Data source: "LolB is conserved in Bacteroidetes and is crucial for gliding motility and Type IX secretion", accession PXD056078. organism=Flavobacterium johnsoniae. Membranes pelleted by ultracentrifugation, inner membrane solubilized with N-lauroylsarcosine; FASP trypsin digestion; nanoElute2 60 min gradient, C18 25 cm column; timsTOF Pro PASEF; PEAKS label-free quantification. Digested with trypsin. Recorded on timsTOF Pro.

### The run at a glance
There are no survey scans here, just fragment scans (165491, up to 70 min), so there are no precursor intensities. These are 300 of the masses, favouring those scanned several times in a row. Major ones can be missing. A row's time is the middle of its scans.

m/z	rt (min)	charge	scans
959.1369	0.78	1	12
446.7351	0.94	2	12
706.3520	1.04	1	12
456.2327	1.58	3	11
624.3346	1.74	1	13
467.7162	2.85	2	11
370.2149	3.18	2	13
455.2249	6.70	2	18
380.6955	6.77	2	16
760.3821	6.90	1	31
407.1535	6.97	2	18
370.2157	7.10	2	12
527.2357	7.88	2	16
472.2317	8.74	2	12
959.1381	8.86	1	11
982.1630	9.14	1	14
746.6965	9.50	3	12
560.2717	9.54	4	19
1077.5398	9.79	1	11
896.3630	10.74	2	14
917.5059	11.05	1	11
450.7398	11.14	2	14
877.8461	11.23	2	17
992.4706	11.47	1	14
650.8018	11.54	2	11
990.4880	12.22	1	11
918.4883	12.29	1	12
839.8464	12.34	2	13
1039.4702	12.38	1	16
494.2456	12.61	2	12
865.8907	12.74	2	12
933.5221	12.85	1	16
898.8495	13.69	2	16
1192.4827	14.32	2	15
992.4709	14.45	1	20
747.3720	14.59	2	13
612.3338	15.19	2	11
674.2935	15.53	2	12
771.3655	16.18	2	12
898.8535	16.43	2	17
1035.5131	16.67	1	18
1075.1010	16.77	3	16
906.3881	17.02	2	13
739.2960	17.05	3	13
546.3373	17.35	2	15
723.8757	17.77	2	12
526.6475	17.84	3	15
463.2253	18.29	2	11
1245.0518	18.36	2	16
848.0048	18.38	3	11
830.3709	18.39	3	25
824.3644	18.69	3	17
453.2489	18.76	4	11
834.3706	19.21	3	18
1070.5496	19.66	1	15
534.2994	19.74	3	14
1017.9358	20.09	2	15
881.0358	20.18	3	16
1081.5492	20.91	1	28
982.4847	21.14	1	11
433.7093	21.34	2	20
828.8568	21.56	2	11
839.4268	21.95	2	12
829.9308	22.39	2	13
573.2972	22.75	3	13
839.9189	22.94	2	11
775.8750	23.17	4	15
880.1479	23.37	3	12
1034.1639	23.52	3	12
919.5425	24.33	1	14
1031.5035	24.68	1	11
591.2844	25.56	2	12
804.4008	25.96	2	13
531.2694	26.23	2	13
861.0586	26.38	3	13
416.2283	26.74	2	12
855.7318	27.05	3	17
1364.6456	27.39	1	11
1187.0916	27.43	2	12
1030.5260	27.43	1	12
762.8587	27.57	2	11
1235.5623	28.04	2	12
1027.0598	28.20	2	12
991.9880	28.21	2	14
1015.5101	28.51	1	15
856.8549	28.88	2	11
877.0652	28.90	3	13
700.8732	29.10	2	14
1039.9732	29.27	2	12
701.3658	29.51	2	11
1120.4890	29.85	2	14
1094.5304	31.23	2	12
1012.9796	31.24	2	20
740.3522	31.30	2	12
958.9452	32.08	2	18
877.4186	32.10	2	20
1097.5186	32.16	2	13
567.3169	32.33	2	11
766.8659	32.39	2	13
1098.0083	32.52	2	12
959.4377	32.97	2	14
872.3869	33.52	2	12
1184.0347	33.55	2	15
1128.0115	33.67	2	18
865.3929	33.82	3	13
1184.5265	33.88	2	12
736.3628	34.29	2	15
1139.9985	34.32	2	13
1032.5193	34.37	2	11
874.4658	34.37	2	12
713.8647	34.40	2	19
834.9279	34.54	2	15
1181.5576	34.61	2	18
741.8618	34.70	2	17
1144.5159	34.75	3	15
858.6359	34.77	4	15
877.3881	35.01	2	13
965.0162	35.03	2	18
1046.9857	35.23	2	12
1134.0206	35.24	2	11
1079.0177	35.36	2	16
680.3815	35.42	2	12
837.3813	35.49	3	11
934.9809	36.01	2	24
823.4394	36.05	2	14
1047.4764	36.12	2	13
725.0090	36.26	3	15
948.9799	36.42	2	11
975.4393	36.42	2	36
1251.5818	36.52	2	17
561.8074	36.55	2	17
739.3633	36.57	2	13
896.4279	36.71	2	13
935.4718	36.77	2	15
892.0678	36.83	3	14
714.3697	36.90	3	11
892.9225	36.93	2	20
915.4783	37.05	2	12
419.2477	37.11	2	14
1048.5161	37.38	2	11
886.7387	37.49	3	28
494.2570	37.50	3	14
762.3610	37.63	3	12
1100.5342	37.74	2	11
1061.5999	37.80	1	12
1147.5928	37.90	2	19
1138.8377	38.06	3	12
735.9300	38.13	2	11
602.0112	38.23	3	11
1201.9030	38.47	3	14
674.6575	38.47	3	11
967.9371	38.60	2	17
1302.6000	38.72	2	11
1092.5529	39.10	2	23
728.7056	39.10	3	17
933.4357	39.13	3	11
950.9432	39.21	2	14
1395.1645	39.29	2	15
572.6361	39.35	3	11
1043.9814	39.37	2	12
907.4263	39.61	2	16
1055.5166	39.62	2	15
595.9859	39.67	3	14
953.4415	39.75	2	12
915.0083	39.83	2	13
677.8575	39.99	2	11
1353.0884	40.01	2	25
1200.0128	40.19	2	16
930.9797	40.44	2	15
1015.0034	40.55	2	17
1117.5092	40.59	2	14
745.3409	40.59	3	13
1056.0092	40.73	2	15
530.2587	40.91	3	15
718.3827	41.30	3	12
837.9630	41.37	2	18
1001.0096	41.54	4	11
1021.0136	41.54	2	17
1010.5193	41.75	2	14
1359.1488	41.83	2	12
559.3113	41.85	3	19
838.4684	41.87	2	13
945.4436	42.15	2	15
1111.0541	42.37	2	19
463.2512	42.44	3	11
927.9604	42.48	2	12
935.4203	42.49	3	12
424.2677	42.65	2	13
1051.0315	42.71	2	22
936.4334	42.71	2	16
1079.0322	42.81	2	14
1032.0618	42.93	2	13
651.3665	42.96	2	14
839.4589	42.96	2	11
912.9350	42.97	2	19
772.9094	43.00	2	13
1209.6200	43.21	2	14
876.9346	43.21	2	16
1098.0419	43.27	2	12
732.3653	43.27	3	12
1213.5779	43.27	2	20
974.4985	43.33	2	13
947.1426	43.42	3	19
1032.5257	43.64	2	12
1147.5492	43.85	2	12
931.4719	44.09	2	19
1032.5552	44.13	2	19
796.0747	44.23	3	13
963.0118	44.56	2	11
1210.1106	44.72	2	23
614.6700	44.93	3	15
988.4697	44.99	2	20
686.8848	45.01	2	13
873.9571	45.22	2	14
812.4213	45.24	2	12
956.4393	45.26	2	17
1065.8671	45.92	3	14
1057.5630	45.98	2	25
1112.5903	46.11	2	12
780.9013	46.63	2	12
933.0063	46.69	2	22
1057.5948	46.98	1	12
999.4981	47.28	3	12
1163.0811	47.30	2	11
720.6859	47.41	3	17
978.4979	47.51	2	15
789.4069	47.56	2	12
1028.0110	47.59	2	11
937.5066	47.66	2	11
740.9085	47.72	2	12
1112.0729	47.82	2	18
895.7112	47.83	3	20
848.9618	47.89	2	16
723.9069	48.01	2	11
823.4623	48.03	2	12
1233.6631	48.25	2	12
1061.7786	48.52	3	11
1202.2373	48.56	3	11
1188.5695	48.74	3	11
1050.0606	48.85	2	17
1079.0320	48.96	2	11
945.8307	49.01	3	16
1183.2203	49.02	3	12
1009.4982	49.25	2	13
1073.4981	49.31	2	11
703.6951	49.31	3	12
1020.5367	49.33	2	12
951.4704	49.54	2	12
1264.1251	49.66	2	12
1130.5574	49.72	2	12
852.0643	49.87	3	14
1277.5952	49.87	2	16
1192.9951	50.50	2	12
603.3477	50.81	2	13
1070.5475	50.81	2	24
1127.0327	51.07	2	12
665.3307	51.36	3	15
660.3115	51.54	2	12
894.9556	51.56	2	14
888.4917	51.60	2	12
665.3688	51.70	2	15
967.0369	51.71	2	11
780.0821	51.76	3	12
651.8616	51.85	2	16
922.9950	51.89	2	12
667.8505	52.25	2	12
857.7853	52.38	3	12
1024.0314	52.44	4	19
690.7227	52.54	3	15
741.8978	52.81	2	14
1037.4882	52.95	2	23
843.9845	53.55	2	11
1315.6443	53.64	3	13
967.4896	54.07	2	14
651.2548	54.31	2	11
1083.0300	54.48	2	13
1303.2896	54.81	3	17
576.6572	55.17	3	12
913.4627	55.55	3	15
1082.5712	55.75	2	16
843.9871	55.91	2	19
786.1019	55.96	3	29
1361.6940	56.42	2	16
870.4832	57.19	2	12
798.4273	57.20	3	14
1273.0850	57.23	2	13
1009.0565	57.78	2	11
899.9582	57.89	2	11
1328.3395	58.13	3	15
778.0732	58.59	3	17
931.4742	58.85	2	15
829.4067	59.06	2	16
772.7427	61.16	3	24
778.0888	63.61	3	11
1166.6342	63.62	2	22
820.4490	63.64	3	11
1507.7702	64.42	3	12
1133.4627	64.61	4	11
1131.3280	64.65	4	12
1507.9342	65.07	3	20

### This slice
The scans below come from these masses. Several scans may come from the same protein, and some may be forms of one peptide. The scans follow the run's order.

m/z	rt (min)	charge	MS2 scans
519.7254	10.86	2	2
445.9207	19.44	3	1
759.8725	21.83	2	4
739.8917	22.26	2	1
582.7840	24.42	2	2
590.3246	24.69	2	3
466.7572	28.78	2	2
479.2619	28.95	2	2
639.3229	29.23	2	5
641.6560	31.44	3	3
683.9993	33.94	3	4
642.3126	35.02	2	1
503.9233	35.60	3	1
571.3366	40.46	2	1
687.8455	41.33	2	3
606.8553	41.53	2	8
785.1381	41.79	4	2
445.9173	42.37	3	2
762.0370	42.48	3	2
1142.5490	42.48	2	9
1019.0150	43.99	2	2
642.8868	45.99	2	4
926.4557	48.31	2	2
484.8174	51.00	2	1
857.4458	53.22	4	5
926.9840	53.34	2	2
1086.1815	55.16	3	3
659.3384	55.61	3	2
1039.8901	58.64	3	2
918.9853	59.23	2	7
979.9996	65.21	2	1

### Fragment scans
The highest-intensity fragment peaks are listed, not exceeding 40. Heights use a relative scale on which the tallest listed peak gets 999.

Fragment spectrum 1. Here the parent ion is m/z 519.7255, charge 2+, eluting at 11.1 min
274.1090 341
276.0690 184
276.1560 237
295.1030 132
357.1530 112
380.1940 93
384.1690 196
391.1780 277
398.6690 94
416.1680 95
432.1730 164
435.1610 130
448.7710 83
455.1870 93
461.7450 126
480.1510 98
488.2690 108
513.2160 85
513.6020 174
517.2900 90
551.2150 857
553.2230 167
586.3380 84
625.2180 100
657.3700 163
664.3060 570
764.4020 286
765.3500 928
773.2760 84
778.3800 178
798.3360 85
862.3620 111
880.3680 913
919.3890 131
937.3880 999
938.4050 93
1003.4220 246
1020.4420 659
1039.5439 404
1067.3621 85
Matches:
- TGDTLC(cam)DEK - 0.99
Matched peaks: 276.1560 [y2] | 391.1780 [y3] | 551.2150 [y4] | 664.3060 [y5] | 765.3500 [y6] | 880.3680 [y7] | 937.3880 [y8] | 862.3620 [y7-H2O] | 432.1730 [y7-NH3++] | 919.3890 [y8-H2O]

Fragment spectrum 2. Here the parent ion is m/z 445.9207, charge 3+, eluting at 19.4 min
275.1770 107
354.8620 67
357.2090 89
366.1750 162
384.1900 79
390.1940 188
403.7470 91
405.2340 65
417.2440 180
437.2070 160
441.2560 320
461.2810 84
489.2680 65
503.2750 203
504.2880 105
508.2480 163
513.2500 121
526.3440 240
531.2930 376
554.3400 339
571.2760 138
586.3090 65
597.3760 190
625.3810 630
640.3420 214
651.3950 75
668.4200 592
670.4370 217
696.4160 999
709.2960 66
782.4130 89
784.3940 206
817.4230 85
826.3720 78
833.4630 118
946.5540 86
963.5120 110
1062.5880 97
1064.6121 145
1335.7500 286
Matches:
- RNIGIAAHIDAGK - 0.99
Matched peaks: 390.1940 [y4] | 503.2750 [y5] | 640.3420 [y6] | 782.4130 [y8] | 441.2560 [b4] | 554.3400 [b5] | 625.3810 [b6] | 696.4160 [b7] | 833.4630 [b8] | 417.2440 [b8++] | 946.5540 [b9] | 531.2930 [b10++] | 586.3090 [b12-H2O++] | 526.3440 [a5] | 668.4200 [a7] | 1335.7500 [parent] | 366.1750 [int(HID)]

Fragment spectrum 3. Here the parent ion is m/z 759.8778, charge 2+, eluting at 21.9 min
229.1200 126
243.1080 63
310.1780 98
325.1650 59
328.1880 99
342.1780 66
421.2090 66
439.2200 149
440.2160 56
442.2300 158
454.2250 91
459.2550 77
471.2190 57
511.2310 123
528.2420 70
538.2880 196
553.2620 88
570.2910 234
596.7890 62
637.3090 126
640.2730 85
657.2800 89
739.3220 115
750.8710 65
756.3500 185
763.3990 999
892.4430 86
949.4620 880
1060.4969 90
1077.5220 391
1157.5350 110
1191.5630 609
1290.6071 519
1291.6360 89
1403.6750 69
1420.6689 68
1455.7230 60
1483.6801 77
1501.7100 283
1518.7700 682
Matches:
- VEVNQGEPQVEYK - 0.99
Matched peaks: 310.1780 [y2] | 439.2200 [y3] | 538.2880 [y4] | 763.3990 [y6] | 892.4430 [y7] | 949.4620 [y8] | 1077.5220 [y9] | 1191.5630 [y10] | 229.1200 [b2] | 328.1880 [b3] | 442.2300 [b4] | 570.2910 [b5] | 756.3500 [b7] | 421.2090 [y3-H2O] | 1060.4969 [y9-NH3] | 637.3090 [y11-NH3++] | 553.2620 [b5-NH3] | 739.3220 [b7-NH3] | 750.8710 [parent-H2O++] | 243.1080 [int(NQ)] | 342.1780 [int(VNQ)] | 471.2190 [int(EVNQ)]

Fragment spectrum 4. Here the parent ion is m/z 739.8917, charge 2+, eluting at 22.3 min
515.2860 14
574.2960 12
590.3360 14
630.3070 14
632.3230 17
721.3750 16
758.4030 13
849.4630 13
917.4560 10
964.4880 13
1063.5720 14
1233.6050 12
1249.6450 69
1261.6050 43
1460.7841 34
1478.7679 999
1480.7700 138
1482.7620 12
Matches:
- TKADVDKMGMALAK - 0.99
Matched peaks: 590.3360 [y6] | 721.3750 [y7] | 849.4630 [y8] | 964.4880 [y9] | 1063.5720 [y10] | 1249.6450 [y12] | 515.2860 [b5] | 630.3070 [b6] | 758.4030 [b7] | 1261.6050 [b12] | 1478.7679 [parent]

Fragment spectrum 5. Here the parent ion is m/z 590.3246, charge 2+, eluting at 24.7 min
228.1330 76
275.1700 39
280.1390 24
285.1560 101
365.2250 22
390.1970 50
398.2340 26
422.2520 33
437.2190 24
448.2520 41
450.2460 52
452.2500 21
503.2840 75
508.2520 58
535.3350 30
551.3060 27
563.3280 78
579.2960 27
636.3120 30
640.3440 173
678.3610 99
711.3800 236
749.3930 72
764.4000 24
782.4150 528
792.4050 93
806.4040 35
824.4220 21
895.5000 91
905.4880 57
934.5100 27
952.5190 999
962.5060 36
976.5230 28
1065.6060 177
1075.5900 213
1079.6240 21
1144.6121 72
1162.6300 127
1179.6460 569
Compared with scan 2, this peptide measures about 156.11 Da lighter. The peaks in common include scan 2's y4, y5, y6 and y8. Shifted by that mass: that scan's b4 to 285.1560 (b3 here), b5 to 398.2340 (b4 here).
Matches:
- NIGIAAHIDAGK - 0.99
Matched peaks: 275.1700 [y3] | 390.1970 [y4] | 503.2840 [y5] | 640.3440 [y6] | 711.3800 [y7] | 782.4150 [y8] | 895.5000 [y9] | 448.2520 [y9++] | 952.5190 [y10] | 1065.6060 [y11] | 228.1330 [b2] | 285.1560 [b3] | 398.2340 [b4] | 905.4880 [b9] | 976.5230 [b10] | 764.4000 [y8-H2O] | 934.5100 [y10-H2O] | 452.2500 [b5-NH3] | 1179.6460 [parent] | 280.1390 [int(AAH)]

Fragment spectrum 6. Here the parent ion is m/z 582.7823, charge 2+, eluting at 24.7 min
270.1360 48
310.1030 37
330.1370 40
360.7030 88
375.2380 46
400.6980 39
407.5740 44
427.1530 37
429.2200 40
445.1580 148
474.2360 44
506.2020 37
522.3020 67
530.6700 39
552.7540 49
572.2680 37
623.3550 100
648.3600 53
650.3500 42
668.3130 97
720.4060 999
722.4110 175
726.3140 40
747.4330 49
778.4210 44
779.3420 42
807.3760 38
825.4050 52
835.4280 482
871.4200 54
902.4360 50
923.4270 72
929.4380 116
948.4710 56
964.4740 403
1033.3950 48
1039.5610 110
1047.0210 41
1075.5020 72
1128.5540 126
Matches:
- AEEDPTFTVR - 0.99
Matched peaks: 375.2380 [y3] | 522.3020 [y4] | 623.3550 [y5] | 720.4060 [y6] | 360.7030 [y6++] | 835.4280 [y7] | 964.4740 [y8] | 445.1580 [b4] | 474.2360 [y8-NH3++] | 1075.5020 [y9-H2O] | 427.1530 [b4-H2O]

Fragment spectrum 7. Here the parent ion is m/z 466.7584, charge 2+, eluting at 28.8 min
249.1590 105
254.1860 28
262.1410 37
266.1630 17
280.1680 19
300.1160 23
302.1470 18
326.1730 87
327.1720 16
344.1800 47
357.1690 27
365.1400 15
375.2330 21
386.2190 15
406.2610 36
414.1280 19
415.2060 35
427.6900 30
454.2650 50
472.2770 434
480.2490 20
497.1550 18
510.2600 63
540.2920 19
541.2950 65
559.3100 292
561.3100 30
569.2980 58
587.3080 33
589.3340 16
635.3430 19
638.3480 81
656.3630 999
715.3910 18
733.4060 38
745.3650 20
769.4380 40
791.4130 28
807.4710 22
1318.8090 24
Matches:
- YLPSPLDK - 0.99
Matched peaks: 262.1410 [y2] | 472.2770 [y4] | 559.3100 [y5] | 656.3630 [y6] | 454.2650 [y4-H2O] | 541.2950 [y5-H2O] | 638.3480 [y6-H2O] | 249.1590 [a2] | 326.1730 [int(PLD)] | 510.2600 [int(PSPLD)]

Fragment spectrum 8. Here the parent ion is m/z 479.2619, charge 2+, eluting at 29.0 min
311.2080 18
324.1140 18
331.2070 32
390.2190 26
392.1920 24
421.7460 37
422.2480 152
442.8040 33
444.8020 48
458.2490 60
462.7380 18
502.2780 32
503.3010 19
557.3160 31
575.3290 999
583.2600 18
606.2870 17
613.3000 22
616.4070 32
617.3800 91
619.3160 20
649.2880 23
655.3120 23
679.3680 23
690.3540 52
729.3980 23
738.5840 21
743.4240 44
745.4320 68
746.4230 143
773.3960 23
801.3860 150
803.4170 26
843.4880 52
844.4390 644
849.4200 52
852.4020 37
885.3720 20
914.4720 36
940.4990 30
Matches:
- IAT(-h2o)DPFVGR - 0.85
Matched peaks: 331.2070 [y3] | 575.3290 [y5] | 690.3540 [y6] | 773.3960 [y7] | 844.4390 [y8]

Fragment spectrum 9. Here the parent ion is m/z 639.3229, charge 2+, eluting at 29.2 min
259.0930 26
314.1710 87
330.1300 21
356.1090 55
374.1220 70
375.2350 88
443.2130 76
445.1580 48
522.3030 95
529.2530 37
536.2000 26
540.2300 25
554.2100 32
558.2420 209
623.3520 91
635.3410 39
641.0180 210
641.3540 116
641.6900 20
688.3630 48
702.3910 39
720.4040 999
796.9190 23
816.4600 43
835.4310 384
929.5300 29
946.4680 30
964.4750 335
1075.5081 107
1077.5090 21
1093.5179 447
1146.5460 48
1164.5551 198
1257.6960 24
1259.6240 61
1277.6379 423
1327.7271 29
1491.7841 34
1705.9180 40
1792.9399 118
Relative to scan 6, the neutral mass is about 113.08 Da heavier. The peaks in common include scan 6's y3, y4, y5, y6, y7 and y8. Shifted by that mass: that scan's b4 to 558.2420 (b5 here).
Matches:
- LAEEDPTFTVR - 0.99
Matched peaks: 375.2350 [y3] | 522.3030 [y4] | 623.3520 [y5] | 720.4040 [y6] | 835.4310 [y7] | 964.4750 [y8] | 1093.5179 [y9] | 1164.5551 [y10] | 314.1710 [b3] | 443.2130 [b4] | 558.2420 [b5] | 702.3910 [y6-H2O] | 946.4680 [y8-H2O] | 1075.5081 [y9-H2O] | 1146.5460 [y10-H2O] | 540.2300 [b5-H2O] | 1277.6379 [parent] | 259.0930 [int(EE)] | 330.1300 [int(AEE)] | 356.1090 [int(EED-H2O)] | 374.1220 [int(EED)] | 445.1580 [int(AEED)]

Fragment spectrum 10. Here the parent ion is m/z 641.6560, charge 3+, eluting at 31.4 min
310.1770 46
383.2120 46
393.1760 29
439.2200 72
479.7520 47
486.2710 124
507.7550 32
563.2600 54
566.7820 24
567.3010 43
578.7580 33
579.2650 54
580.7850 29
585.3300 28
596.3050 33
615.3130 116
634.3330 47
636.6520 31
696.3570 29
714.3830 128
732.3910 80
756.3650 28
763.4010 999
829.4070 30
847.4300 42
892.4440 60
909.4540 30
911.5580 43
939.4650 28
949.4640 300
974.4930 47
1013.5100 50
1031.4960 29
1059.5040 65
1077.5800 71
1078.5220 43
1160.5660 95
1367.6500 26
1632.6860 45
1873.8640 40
Relative to scan 3, this peptide measures about 404.21 Da heavier. Recurring here: scan 3's y2, y3, y6, y7 and y8. Shifted by that mass: scan 3's b3 to 732.3910 (b6 here), b5 to 974.4930 (b8 here), b7 to 1160.5660 (b10 here).
Matches:
- EFKVEVNQGEPQVEYK - 0.90
Matched peaks: 310.1770 [y2] | 439.2200 [y3] | 763.4010 [y6] | 892.4440 [y7] | 949.4640 [y8] | 732.3910 [b6] | 974.4930 [b8] | 1160.5660 [b10] | 580.7850 [b10++] | 1059.5040 [y9-H2O] | 486.2710 [b4-H2O] | 615.3130 [b5-H2O] | 714.3830 [b6-H2O] | 829.4070 [b7-NH3] | 1013.5100 [b9-H2O] | 507.7550 [b9-NH3++]

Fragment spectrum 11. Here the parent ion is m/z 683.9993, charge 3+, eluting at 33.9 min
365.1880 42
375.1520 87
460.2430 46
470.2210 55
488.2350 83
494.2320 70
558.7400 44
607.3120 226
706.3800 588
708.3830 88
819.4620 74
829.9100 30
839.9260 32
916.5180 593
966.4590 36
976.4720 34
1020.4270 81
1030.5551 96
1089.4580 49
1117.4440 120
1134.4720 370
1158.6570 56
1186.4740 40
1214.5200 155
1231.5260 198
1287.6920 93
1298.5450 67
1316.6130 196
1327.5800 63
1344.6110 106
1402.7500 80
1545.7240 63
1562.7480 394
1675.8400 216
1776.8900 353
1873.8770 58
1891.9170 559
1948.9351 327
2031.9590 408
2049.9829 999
Against scan 1, the neutral mass is about 1011.54 Da heavier. Moved by the same mass: scan 1's y2 to 1287.6920 (y11 here), y4 to 1562.7480 (y13 here), y5 to 1675.8400 (y14 here), y6 to 1776.8900 (y15 here), y7 to 1891.9170 (y16 here).
Matches:
- TGDTLC(cam)DEKNPIVLESMK - 0.99
Matched peaks: 365.1880 [y3] | 494.2320 [y4] | 607.3120 [y5] | 706.3800 [y6] | 819.4620 [y7] | 916.5180 [y8] | 1030.5551 [y9] | 1158.6570 [y10] | 1287.6920 [y11] | 1562.7480 [y13] | 1675.8400 [y14] | 1776.8900 [y15] | 1891.9170 [y16] | 1948.9351 [y17] | 375.1520 [b4] | 488.2350 [b5] | 1020.4270 [b9] | 1134.4720 [b10] | 1231.5260 [b11] | 1344.6110 [b12] | 1545.7240 [y13-NH3] | 829.9100 [y14-NH3++] | 966.4590 [y17-NH3++] | 470.2210 [b5-H2O] | 1117.4440 [b10-NH3] | 558.7400 [b10-H2O++] | 1327.5800 [b12-NH3] | 460.2430 [a5] | 1316.6130 [a12] | 2049.9829 [parent]

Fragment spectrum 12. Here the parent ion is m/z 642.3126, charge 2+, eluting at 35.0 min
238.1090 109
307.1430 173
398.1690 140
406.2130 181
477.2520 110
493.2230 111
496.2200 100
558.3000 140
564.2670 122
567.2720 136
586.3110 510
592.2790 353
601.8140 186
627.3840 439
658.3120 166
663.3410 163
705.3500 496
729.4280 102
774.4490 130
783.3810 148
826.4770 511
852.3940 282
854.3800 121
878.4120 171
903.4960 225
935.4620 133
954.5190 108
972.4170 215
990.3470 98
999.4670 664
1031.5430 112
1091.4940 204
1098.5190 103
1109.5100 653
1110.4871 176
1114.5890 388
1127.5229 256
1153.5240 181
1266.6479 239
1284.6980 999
Matches:
- GVQFM(ox)LDAVC(cam)K - 0.99
Matched peaks: 307.1430 [y2] | 406.2130 [y3] | 477.2520 [y4] | 592.2790 [y5] | 852.3940 [y7] | 999.4670 [y8] | 1127.5229 [y9] | 564.2670 [y9++] | 878.4120 [b8] | 935.4620 [y8-CH4SO] | 1109.5100 [y9-H2O] | 1110.4871 [y9-NH3]

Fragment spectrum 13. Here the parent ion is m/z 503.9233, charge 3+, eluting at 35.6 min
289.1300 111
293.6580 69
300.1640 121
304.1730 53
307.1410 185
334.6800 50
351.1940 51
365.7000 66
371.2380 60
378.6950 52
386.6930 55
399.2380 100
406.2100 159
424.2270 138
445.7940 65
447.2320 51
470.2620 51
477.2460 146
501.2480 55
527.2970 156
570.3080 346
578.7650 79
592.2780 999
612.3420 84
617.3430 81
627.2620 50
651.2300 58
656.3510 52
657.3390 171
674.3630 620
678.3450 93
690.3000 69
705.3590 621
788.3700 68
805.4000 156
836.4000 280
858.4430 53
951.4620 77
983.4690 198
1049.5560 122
Compared with scan 12, this peptide measures about 226.14 Da heavier. Recurring here: scan 12's y2, y3, y4 and y5.
Matches:
- NKGVQFMLDAVC(cam)K - 0.99
Matched peaks: 307.1410 [y2] | 406.2100 [y3] | 477.2460 [y4] | 592.2780 [y5] | 705.3590 [y6] | 836.4000 [y7] | 983.4690 [y8] | 300.1640 [b3] | 399.2380 [b4] | 527.2970 [b5] | 674.3630 [b6] | 805.4000 [b7] | 289.1300 [y2-H2O] | 656.3510 [b6-H2O] | 657.3390 [b6-NH3] | 788.3700 [b7-NH3] | 371.2380 [a4]

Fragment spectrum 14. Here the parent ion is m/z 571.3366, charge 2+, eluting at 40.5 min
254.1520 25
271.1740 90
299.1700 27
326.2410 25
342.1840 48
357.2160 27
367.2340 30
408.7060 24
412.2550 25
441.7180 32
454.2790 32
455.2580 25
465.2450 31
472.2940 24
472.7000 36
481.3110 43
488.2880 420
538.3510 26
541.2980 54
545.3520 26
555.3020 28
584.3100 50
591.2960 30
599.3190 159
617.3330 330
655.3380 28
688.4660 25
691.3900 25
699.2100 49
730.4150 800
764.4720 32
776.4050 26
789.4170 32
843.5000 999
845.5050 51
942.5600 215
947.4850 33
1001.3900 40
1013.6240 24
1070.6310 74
Matches:
- AGAVILEPIMK - 0.99
Matched peaks: 488.2880 [y4] | 617.3330 [y5] | 730.4150 [y6] | 843.5000 [y7] | 942.5600 [y8] | 1013.6240 [y9] | 1070.6310 [y10] | 299.1700 [b4] | 412.2550 [b5] | 599.3190 [y5-H2O] | 271.1740 [a4] | 326.2410 [int(VIL)] | 342.1840 [int(PIM)]

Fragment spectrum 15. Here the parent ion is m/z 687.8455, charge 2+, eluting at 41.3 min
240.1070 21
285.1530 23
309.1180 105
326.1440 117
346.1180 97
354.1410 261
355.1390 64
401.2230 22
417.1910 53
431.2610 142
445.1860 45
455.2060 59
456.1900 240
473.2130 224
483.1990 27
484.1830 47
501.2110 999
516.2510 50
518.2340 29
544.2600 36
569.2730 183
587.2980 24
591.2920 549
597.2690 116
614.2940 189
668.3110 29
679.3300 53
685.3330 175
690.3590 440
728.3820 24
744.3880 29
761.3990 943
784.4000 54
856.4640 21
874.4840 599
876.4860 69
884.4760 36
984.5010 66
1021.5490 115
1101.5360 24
Matches:
- (pyro)-QGANFLAVC(cam)GQVK - 0.99
Matched peaks: 431.2610 [y4] | 591.2920 [y5] | 690.3590 [y6] | 761.3990 [y7] | 874.4840 [y8] | 1021.5490 [y9] | 354.1410 [b4] | 501.2110 [b5] | 614.2940 [b6] | 685.3330 [b7] | 784.4000 [b8] | 483.1990 [b5-H2O] | 484.1830 [b5-NH3] | 597.2690 [b6-NH3] | 668.3110 [b7-NH3] | 326.1440 [a4] | 473.2130 [a5] | 679.3300 [parent-NH3++] | 346.1180 [int(C(cam)GQ)] | 445.1860 [int(VC(cam)GQ)]

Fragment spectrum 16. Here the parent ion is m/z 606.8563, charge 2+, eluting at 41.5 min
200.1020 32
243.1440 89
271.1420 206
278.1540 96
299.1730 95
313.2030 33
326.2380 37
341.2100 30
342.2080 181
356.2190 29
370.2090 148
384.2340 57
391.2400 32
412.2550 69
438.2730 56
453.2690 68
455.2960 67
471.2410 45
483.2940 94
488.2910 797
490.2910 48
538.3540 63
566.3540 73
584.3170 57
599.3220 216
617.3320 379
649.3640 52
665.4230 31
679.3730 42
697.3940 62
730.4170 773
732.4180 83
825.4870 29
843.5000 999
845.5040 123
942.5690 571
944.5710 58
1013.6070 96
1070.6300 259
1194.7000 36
Compared with scan 14, this peptide measures about 71.04 Da heavier. Recurring here: scan 14's y4, y5, y6, y7, y8, y9 and y10. Shifted by that mass: scan 14's b4 to 370.2090 (b5 here), b5 to 483.2940 (b6 here).
Matches:
- AAGAVILEPIMK - 0.99
Matched peaks: 278.1540 [y2] | 391.2400 [y3] | 488.2910 [y4] | 617.3320 [y5] | 730.4170 [y6] | 843.5000 [y7] | 942.5690 [y8] | 1013.6070 [y9] | 1070.6300 [y10] | 200.1020 [b3] | 271.1420 [b4] | 370.2090 [b5] | 483.2940 [b6] | 599.3220 [y5-H2O] | 825.4870 [y7-H2O] | 243.1440 [a4] | 455.2960 [a6] | 299.1730 [int(AGAV)] | 356.2190 [int(ILE)] | 453.2690 [int(ILEP)]

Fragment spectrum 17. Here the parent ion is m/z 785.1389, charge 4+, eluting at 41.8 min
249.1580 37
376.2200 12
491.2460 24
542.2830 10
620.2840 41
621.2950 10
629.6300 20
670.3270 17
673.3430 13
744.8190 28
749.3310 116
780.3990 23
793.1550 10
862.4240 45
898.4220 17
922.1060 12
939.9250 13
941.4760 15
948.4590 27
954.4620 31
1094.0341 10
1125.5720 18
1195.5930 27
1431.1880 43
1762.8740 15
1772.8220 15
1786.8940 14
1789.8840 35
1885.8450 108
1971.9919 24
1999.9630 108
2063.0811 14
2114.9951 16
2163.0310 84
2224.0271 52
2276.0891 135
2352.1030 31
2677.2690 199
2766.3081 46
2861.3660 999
Matches:
- YLPSPLDKEGIEGIHPDDADLLEEDQTK - 0.90
Matched peaks: 376.2200 [y3] | 491.2460 [y4] | 620.2840 [y5] | 749.3310 [y6] | 862.4240 [y7] | 898.4220 [y16++] | 2224.0271 [y20] | 2352.1030 [y21] | 2677.2690 [y24] | 922.1060 [y25+++] | 2861.3660 [y26] | 1431.1880 [y26++] | 954.4620 [y26+++] | 2163.0310 [b20] | 2276.0891 [b21] | 249.1580 [a2]

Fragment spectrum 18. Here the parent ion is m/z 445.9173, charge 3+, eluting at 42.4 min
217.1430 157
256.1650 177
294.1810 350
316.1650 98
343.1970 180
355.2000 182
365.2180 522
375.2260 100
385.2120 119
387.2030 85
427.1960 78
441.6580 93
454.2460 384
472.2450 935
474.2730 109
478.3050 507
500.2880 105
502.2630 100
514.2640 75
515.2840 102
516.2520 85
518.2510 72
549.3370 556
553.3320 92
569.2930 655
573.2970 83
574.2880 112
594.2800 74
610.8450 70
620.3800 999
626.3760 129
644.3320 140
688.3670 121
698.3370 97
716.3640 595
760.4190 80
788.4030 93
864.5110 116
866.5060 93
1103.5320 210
Matches:
- DVKEPFAALAFK - 0.99
Matched peaks: 294.1810 [y2] | 365.2180 [y3] | 478.3050 [y4] | 549.3370 [y5] | 620.3800 [y6] | 864.5110 [y8] | 610.8450 [y11++] | 343.1970 [b3] | 472.2450 [b4] | 569.2930 [b5] | 716.3640 [b6] | 698.3370 [b6-H2O] | 688.3670 [a6] | 256.1650 [int(AAL)] | 316.1650 [int(PFA)] | 355.2000 [int(KEP)] | 387.2030 [int(PFAA)] | 500.2880 [int(PFAAL)] | 502.2630 [int(KEPF)]

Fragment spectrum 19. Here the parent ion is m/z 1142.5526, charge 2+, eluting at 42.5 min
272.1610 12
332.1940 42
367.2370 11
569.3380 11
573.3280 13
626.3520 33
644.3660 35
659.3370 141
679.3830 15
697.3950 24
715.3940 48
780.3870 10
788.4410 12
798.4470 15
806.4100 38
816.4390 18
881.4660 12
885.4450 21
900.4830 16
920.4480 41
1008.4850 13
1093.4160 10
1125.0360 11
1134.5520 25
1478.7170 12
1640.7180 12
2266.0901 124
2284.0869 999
Matches:
- GITITSAATTC(cam)TWNFPTEQGK - 0.90
Matched peaks: 332.1940 [y3] | 659.3370 [y6] | 806.4100 [y7] | 920.4480 [y8] | 1640.7180 [y14] | 272.1610 [b3] | 573.3280 [b6] | 644.3660 [b7] | 715.3940 [b8] | 816.4390 [b9] | 1478.7170 [b14] | 367.2370 [b4-H2O] | 626.3520 [b7-H2O] | 697.3950 [b8-H2O] | 798.4470 [b9-H2O] | 2284.0869 [parent]

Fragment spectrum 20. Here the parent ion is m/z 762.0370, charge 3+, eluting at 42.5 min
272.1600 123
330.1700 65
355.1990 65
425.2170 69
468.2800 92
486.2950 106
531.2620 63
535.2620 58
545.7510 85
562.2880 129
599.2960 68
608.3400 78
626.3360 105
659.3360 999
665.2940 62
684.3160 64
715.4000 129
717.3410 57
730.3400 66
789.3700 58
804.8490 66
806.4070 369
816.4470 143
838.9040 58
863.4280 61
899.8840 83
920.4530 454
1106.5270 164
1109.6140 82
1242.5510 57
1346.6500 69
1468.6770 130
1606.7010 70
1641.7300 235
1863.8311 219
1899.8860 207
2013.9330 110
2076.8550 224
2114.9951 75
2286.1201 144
Same neutral mass as scan 19, at another charge and at about the same time. The peaks in common include scan 19's b3, b8, b9, y6, y7 and y8.
Matches:
- GITITSAATTC(cam)TWNFPTEQGK - 0.99
Matched peaks: 562.2880 [y5] | 659.3360 [y6] | 330.1700 [y6++] | 806.4070 [y7] | 920.4530 [y8] | 1106.5270 [y9] | 684.3160 [y11++] | 1468.6770 [y12] | 1899.8860 [y17] | 272.1600 [b3] | 486.2950 [b5] | 715.4000 [b8] | 816.4470 [b9] | 789.3700 [y7-NH3] | 468.2800 [b5-H2O] | 1346.6500 [b13-H2O]

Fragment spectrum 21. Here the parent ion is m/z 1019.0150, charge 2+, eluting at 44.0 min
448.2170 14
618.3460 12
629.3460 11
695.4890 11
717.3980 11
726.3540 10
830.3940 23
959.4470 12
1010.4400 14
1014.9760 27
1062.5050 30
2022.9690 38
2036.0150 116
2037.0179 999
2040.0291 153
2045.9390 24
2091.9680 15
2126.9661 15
Matches:
- GKFGDIVFTIEPADEVDGK - 0.60
Matched peaks: 830.3940 [y8] | 959.4470 [y9] | 717.3980 [b7] | 2037.0179 [parent]

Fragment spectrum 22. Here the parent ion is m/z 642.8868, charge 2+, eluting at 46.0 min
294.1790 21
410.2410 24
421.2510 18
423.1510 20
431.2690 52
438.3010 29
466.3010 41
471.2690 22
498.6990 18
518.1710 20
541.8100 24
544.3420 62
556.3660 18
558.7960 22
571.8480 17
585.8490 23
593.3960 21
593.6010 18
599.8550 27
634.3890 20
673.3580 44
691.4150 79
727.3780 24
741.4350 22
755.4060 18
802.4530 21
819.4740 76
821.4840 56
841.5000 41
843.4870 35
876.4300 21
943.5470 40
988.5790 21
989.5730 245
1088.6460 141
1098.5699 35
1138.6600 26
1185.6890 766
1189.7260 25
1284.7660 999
Matches:
- VPVGLQFINAVK - 0.99
Matched peaks: 431.2690 [y4] | 544.3420 [y5] | 691.4150 [y6] | 819.4740 [y7] | 410.2410 [y7++] | 989.5730 [y9] | 1088.6460 [y10] | 1185.6890 [y11] | 466.3010 [b5] | 741.4350 [b7] | 1138.6600 [b11] | 802.4530 [y7-NH3] | 1284.7660 [parent]

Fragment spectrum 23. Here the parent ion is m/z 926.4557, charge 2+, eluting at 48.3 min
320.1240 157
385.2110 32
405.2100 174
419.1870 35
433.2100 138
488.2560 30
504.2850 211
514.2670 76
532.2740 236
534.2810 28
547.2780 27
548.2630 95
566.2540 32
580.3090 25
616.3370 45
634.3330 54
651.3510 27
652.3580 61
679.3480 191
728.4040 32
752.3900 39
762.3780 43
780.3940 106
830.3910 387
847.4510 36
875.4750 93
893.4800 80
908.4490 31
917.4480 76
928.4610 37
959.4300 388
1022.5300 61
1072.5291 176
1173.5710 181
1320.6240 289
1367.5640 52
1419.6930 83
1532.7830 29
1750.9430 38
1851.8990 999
Matches:
- FGDIVFTIEPADEVDGK - 0.99
Matched peaks: 547.2780 [y5] | 830.3910 [y8] | 959.4300 [y9] | 1072.5291 [y10] | 1173.5710 [y11] | 1320.6240 [y12] | 1419.6930 [y13] | 1532.7830 [y14] | 320.1240 [b3] | 433.2100 [b4] | 532.2740 [b5] | 679.3480 [b6] | 780.3940 [b7] | 893.4800 [b8] | 1022.5300 [b9] | 514.2670 [b5-H2O] | 762.3780 [b7-H2O] | 875.4750 [b8-H2O] | 504.2850 [a5] | 651.3510 [a6] | 917.4480 [parent-H2O++] | 1851.8990 [parent] | 385.2110 [int(GDIV)]

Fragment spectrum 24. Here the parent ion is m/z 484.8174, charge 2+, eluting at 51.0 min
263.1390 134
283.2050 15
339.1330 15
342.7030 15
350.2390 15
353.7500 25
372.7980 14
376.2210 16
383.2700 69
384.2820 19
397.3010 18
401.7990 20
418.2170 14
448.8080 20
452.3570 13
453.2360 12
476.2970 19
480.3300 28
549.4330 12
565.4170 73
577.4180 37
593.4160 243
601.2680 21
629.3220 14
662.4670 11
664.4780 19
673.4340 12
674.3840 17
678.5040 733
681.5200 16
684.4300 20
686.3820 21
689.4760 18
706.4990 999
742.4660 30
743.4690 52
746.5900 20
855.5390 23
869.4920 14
Matches:
- ILRKPDVK - 0.90
Matched peaks: 742.4660 [y6] | 855.5390 [y7] | 383.2700 [b3] | 476.2970 [parent-NH3++]

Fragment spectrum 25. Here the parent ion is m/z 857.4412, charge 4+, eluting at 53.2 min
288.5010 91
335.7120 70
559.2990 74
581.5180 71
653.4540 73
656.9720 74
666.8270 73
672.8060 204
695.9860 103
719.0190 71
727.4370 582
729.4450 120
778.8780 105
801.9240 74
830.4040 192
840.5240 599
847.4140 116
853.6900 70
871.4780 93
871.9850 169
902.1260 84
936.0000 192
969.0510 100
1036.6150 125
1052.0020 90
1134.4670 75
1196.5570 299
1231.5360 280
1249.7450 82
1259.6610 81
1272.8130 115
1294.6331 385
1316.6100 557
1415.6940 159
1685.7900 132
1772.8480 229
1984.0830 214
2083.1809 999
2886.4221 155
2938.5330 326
Against scan 11, the neutral mass is about 1376.76 Da heavier. Recurring here: that scan's b10 and b11. Shifted by that mass: scan 11's y5 to 1984.0830 (y18 here), y6 to 2083.1809 (y19 here).
Matches:
- TGDTLC(cam)DEKNPIVLESMKFPDPVIGIAIEPK - 0.90
Matched peaks: 335.7120 [y6++] | 727.4370 [y7] | 840.5240 [y8] | 871.4780 [y16++] | 936.0000 [y17++] | 1984.0830 [y18] | 2083.1809 [y19] | 1134.4670 [b10] | 1231.5360 [b11] | 672.8060 [b12++] | 778.8780 [b14++] | 1685.7900 [b15] | 1772.8480 [b16] | 871.9850 [y16++ M+1]

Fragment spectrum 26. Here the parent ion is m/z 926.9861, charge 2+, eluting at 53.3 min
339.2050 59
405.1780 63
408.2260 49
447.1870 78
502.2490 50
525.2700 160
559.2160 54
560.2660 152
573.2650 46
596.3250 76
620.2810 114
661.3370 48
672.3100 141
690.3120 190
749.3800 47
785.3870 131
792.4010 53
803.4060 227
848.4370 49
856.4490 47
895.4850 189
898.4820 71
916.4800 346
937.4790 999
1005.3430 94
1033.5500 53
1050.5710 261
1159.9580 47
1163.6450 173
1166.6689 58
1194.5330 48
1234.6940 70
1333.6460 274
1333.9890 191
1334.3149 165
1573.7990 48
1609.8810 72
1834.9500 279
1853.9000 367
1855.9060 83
Matches:
- AATIDM(ox)AIIPMLAGSSFK - 0.90
Matched peaks: 525.2700 [y5] | 937.4790 [y9] | 1050.5710 [y10] | 1163.6450 [y11] | 1234.6940 [y12] | 690.3120 [b7] | 803.4060 [b8] | 916.4800 [b9] | 1033.5500 [y10-NH3] | 339.2050 [b4-H2O] | 672.3100 [b7-H2O] | 785.3870 [b8-H2O] | 898.4820 [b9-H2O]

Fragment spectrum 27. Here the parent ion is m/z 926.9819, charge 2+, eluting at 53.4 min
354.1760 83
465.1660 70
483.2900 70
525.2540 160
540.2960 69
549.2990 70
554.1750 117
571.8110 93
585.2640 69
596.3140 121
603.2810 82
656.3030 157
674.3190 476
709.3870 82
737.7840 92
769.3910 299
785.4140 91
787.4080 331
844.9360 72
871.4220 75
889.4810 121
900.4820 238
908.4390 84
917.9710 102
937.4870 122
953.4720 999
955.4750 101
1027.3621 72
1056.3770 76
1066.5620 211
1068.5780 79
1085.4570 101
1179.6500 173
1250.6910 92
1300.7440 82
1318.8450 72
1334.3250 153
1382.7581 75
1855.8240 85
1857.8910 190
Matches:
- AATIDMAIIPM(ox)LAGSSFK - 0.90
Matched peaks: 596.3140 [y6] | 709.3870 [y7] | 953.4720 [y9] | 1066.5620 [y10] | 1179.6500 [y11] | 1250.6910 [y12] | 603.2810 [b6] | 674.3190 [b7] | 787.4080 [b8] | 900.4820 [b9] | 889.4810 [y9-CH4SO] | 585.2640 [b6-H2O] | 656.3030 [b7-H2O] | 769.3910 [b8-H2O] | 917.9710 [parent-H2O++]

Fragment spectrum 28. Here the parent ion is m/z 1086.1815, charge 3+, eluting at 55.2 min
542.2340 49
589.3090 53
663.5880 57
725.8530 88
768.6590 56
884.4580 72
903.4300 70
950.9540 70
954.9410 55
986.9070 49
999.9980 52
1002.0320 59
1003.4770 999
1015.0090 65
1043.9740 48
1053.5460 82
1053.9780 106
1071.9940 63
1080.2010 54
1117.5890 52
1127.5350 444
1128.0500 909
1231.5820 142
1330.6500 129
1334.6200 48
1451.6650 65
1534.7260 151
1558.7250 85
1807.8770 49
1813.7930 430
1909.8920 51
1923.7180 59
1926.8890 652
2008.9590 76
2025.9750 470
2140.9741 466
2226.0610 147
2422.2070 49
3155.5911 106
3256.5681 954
Matches:
- NQAIVWHDETQGATFDIVDIPADMVDEVK - 0.90
Matched peaks: 589.3090 [y5] | 1003.4770 [y9] | 1231.5820 [y11] | 1330.6500 [y12] | 725.8530 [b13++] | 1813.7930 [b16] | 1926.8890 [b17] | 2025.9750 [b18] | 2140.9741 [b19] | 1127.5350 [b20++] | 2422.2070 [b22] | 1334.6200 [b24++] | 1909.8920 [b17-NH3] | 954.9410 [b17-H2O++] | 2008.9590 [b18-NH3] | 1080.2010 [parent-H2O+++]

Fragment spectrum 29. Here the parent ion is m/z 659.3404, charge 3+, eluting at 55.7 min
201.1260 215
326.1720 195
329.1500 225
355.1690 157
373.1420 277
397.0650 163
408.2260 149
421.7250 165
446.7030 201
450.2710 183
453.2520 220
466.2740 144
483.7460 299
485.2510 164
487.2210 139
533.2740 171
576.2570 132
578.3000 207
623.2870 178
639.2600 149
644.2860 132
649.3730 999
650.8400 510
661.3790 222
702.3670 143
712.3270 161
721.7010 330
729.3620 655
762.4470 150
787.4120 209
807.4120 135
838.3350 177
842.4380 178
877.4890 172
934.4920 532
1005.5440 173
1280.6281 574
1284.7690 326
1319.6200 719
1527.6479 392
Matches:
- QNPIEFIEAGDIGAAVGFK - 0.99
Matched peaks: 450.2710 [y4] | 649.3730 [y7] | 762.4470 [y8] | 877.4890 [y9] | 934.4920 [y10] | 1005.5440 [y11] | 453.2520 [b4] | 729.3620 [b6] | 842.4380 [b7] | 712.3270 [b6-NH3]

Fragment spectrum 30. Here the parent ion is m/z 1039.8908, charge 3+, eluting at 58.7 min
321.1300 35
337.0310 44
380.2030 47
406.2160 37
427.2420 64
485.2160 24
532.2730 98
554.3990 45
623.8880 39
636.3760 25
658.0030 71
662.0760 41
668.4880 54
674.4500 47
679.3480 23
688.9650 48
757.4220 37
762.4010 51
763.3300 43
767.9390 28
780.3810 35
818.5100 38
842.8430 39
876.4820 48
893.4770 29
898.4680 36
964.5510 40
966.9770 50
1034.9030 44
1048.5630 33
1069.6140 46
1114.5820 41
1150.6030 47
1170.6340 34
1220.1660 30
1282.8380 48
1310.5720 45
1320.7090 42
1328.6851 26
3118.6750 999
Compared with scan 23, the neutral mass is about 1265.75 Da heavier. The peaks in common include that scan's b5, b6, b7 and b8.
Matches:
- FGDIVFTIEPADEVDGKVPVGLQFINAVK - 0.60
Matched peaks: 1048.5630 [y20++] | 1220.1660 [y23++] | 532.2730 [b5] | 679.3480 [b6] | 780.3810 [b7] | 893.4770 [b8] | 966.9770 [b18++]

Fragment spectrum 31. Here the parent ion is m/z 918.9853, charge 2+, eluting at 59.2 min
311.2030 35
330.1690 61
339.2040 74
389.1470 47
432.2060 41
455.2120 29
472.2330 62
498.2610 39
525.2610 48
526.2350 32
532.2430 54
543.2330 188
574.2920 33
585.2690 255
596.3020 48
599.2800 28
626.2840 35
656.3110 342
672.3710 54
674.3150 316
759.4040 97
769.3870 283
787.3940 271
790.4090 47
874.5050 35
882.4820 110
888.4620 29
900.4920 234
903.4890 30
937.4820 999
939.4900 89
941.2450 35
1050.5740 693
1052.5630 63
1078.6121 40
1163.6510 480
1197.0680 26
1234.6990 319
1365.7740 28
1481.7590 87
Relative to scan 27, the neutral mass is about 15.99 Da lighter. The peaks in common include scan 27's b7, b8, b9 and y6. Shifted by that mass: scan 27's y9 to 937.4820, y10 to 1050.5740, y11 to 1163.6510, y12 to 1234.6990.
Matches:
- AATIDMAIIPMLAGSSFK - 0.90
Matched peaks: 525.2610 [y5] | 596.3020 [y6] | 937.4820 [y9] | 1050.5740 [y10] | 1163.6510 [y11] | 1234.6990 [y12] | 472.2330 [b5] | 674.3150 [b7] | 787.3940 [b8] | 900.4920 [b9] | 339.2040 [b4-H2O] | 585.2690 [b6-H2O] | 656.3110 [b7-H2O] | 769.3870 [b8-H2O] | 882.4820 [b9-H2O] | 759.4040 [a8]

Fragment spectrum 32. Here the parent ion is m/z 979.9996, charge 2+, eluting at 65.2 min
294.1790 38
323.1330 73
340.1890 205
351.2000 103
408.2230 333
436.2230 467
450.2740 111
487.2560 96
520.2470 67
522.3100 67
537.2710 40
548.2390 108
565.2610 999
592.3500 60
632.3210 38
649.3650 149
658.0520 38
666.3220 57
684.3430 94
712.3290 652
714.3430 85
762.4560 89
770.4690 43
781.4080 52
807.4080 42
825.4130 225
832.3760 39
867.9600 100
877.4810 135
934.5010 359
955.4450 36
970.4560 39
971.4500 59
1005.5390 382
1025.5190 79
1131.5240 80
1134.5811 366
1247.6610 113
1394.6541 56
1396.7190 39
Against scan 29, this peptide measures about 17.01 Da lighter. The peaks in common include scan 29's y4, y7, y8, y9, y10 and y11. Shifted by that mass: that scan's b7 to 825.4130.
Matches:
- (pyro)-QNPIEFIEAGDIGAAVGFK - 0.99
Matched peaks: 294.1790 [y2] | 351.2000 [y3] | 450.2740 [y4] | 592.3500 [y6] | 649.3650 [y7] | 762.4560 [y8] | 877.4810 [y9] | 934.5010 [y10] | 1005.5390 [y11] | 1134.5811 [y12] | 1247.6610 [y13] | 323.1330 [b3] | 436.2230 [b4] | 565.2610 [b5] | 712.3290 [b6] | 825.4130 [b7] | 548.2390 [b5-NH3] | 807.4080 [b7-H2O] | 408.2230 [a4] | 537.2710 [a5] | 340.1890 [int(PIE)] | 487.2560 [int(PIEF)]

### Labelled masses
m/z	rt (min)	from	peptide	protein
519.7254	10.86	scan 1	TGDTLC(cam)DEK	fusA
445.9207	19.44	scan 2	RNIGIAAHIDAGK	fusA
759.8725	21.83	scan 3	VEVNQGEPQVEYK	fusA
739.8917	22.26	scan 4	TKADVDKMGMALAK	fusA
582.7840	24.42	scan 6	AEEDPTFTVR	fusA
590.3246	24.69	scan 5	NIGIAAHIDAGK	fusA
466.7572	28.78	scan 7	YLPSPLDK	fusA
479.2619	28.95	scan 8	IAT(-h2o)DPFVGR	fusA
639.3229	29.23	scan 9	LAEEDPTFTVR	fusA
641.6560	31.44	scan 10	EFKVEVNQGEPQVEYK	fusA
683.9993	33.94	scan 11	TGDTLC(cam)DEKNPIVLESMK	fusA
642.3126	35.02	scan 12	GVQFM(ox)LDAVC(cam)K	fusA
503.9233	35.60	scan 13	NKGVQFMLDAVC(cam)K	fusA
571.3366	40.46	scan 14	AGAVILEPIMK	fusA
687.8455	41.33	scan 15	(pyro)-QGANFLAVC(cam)GQVK	fusA
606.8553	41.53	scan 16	AAGAVILEPIMK	fusA
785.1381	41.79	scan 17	YLPSPLDKEGIEGIHPDDADLLEEDQTK	fusA
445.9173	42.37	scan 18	DVKEPFAALAFK	fusA
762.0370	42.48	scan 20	GITITSAATTC(cam)TWNFPTEQGK	fusA
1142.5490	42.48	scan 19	GITITSAATTC(cam)TWNFPTEQGK	fusA
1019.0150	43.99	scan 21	GKFGDIVFTIEPADEVDGK (uncertain)	fusA, if the peptide is right
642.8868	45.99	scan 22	VPVGLQFINAVK	fusA
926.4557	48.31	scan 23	FGDIVFTIEPADEVDGK	fusA
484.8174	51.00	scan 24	ILRKPDVK	fusA
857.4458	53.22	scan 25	TGDTLC(cam)DEKNPIVLESMKFPDPVIGIAIEPK	fusA
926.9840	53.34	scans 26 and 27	AATIDM(ox)AIIPMLAGSSFK	fusA
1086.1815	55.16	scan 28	NQAIVWHDETQGATFDIVDIPADMVDEVK	fusA
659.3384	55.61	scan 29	QNPIEFIEAGDIGAAVGFK	fusA
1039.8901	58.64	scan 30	FGDIVFTIEPADEVDGKVPVGLQFINAVK (uncertain)	fusA, if the peptide is right
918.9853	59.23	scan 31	AATIDMAIIPMLAGSSFK	fusA
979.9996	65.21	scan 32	(pyro)-QNPIEFIEAGDIGAAVGFK	fusA

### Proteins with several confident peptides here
- Scans 1, 2, 3, 4, 5, 6, 7, 8, 9, 10, 11, 12, 13, 14, 15, 16, 17, 18, 19, 20, 22, 23, 24, 25, 26, 27, 28, 29, 31 and 32: 26 peptides of Elongation factor G (fusA, A0A1M5L9A9). These scans cover residues 9-21, 58-78, 151-163, 192-220, 259-343, 382-400, 404-459, 487-502, 525-553 and 619-630 of its 718 residues. Scans 21 and 30 may belong here too.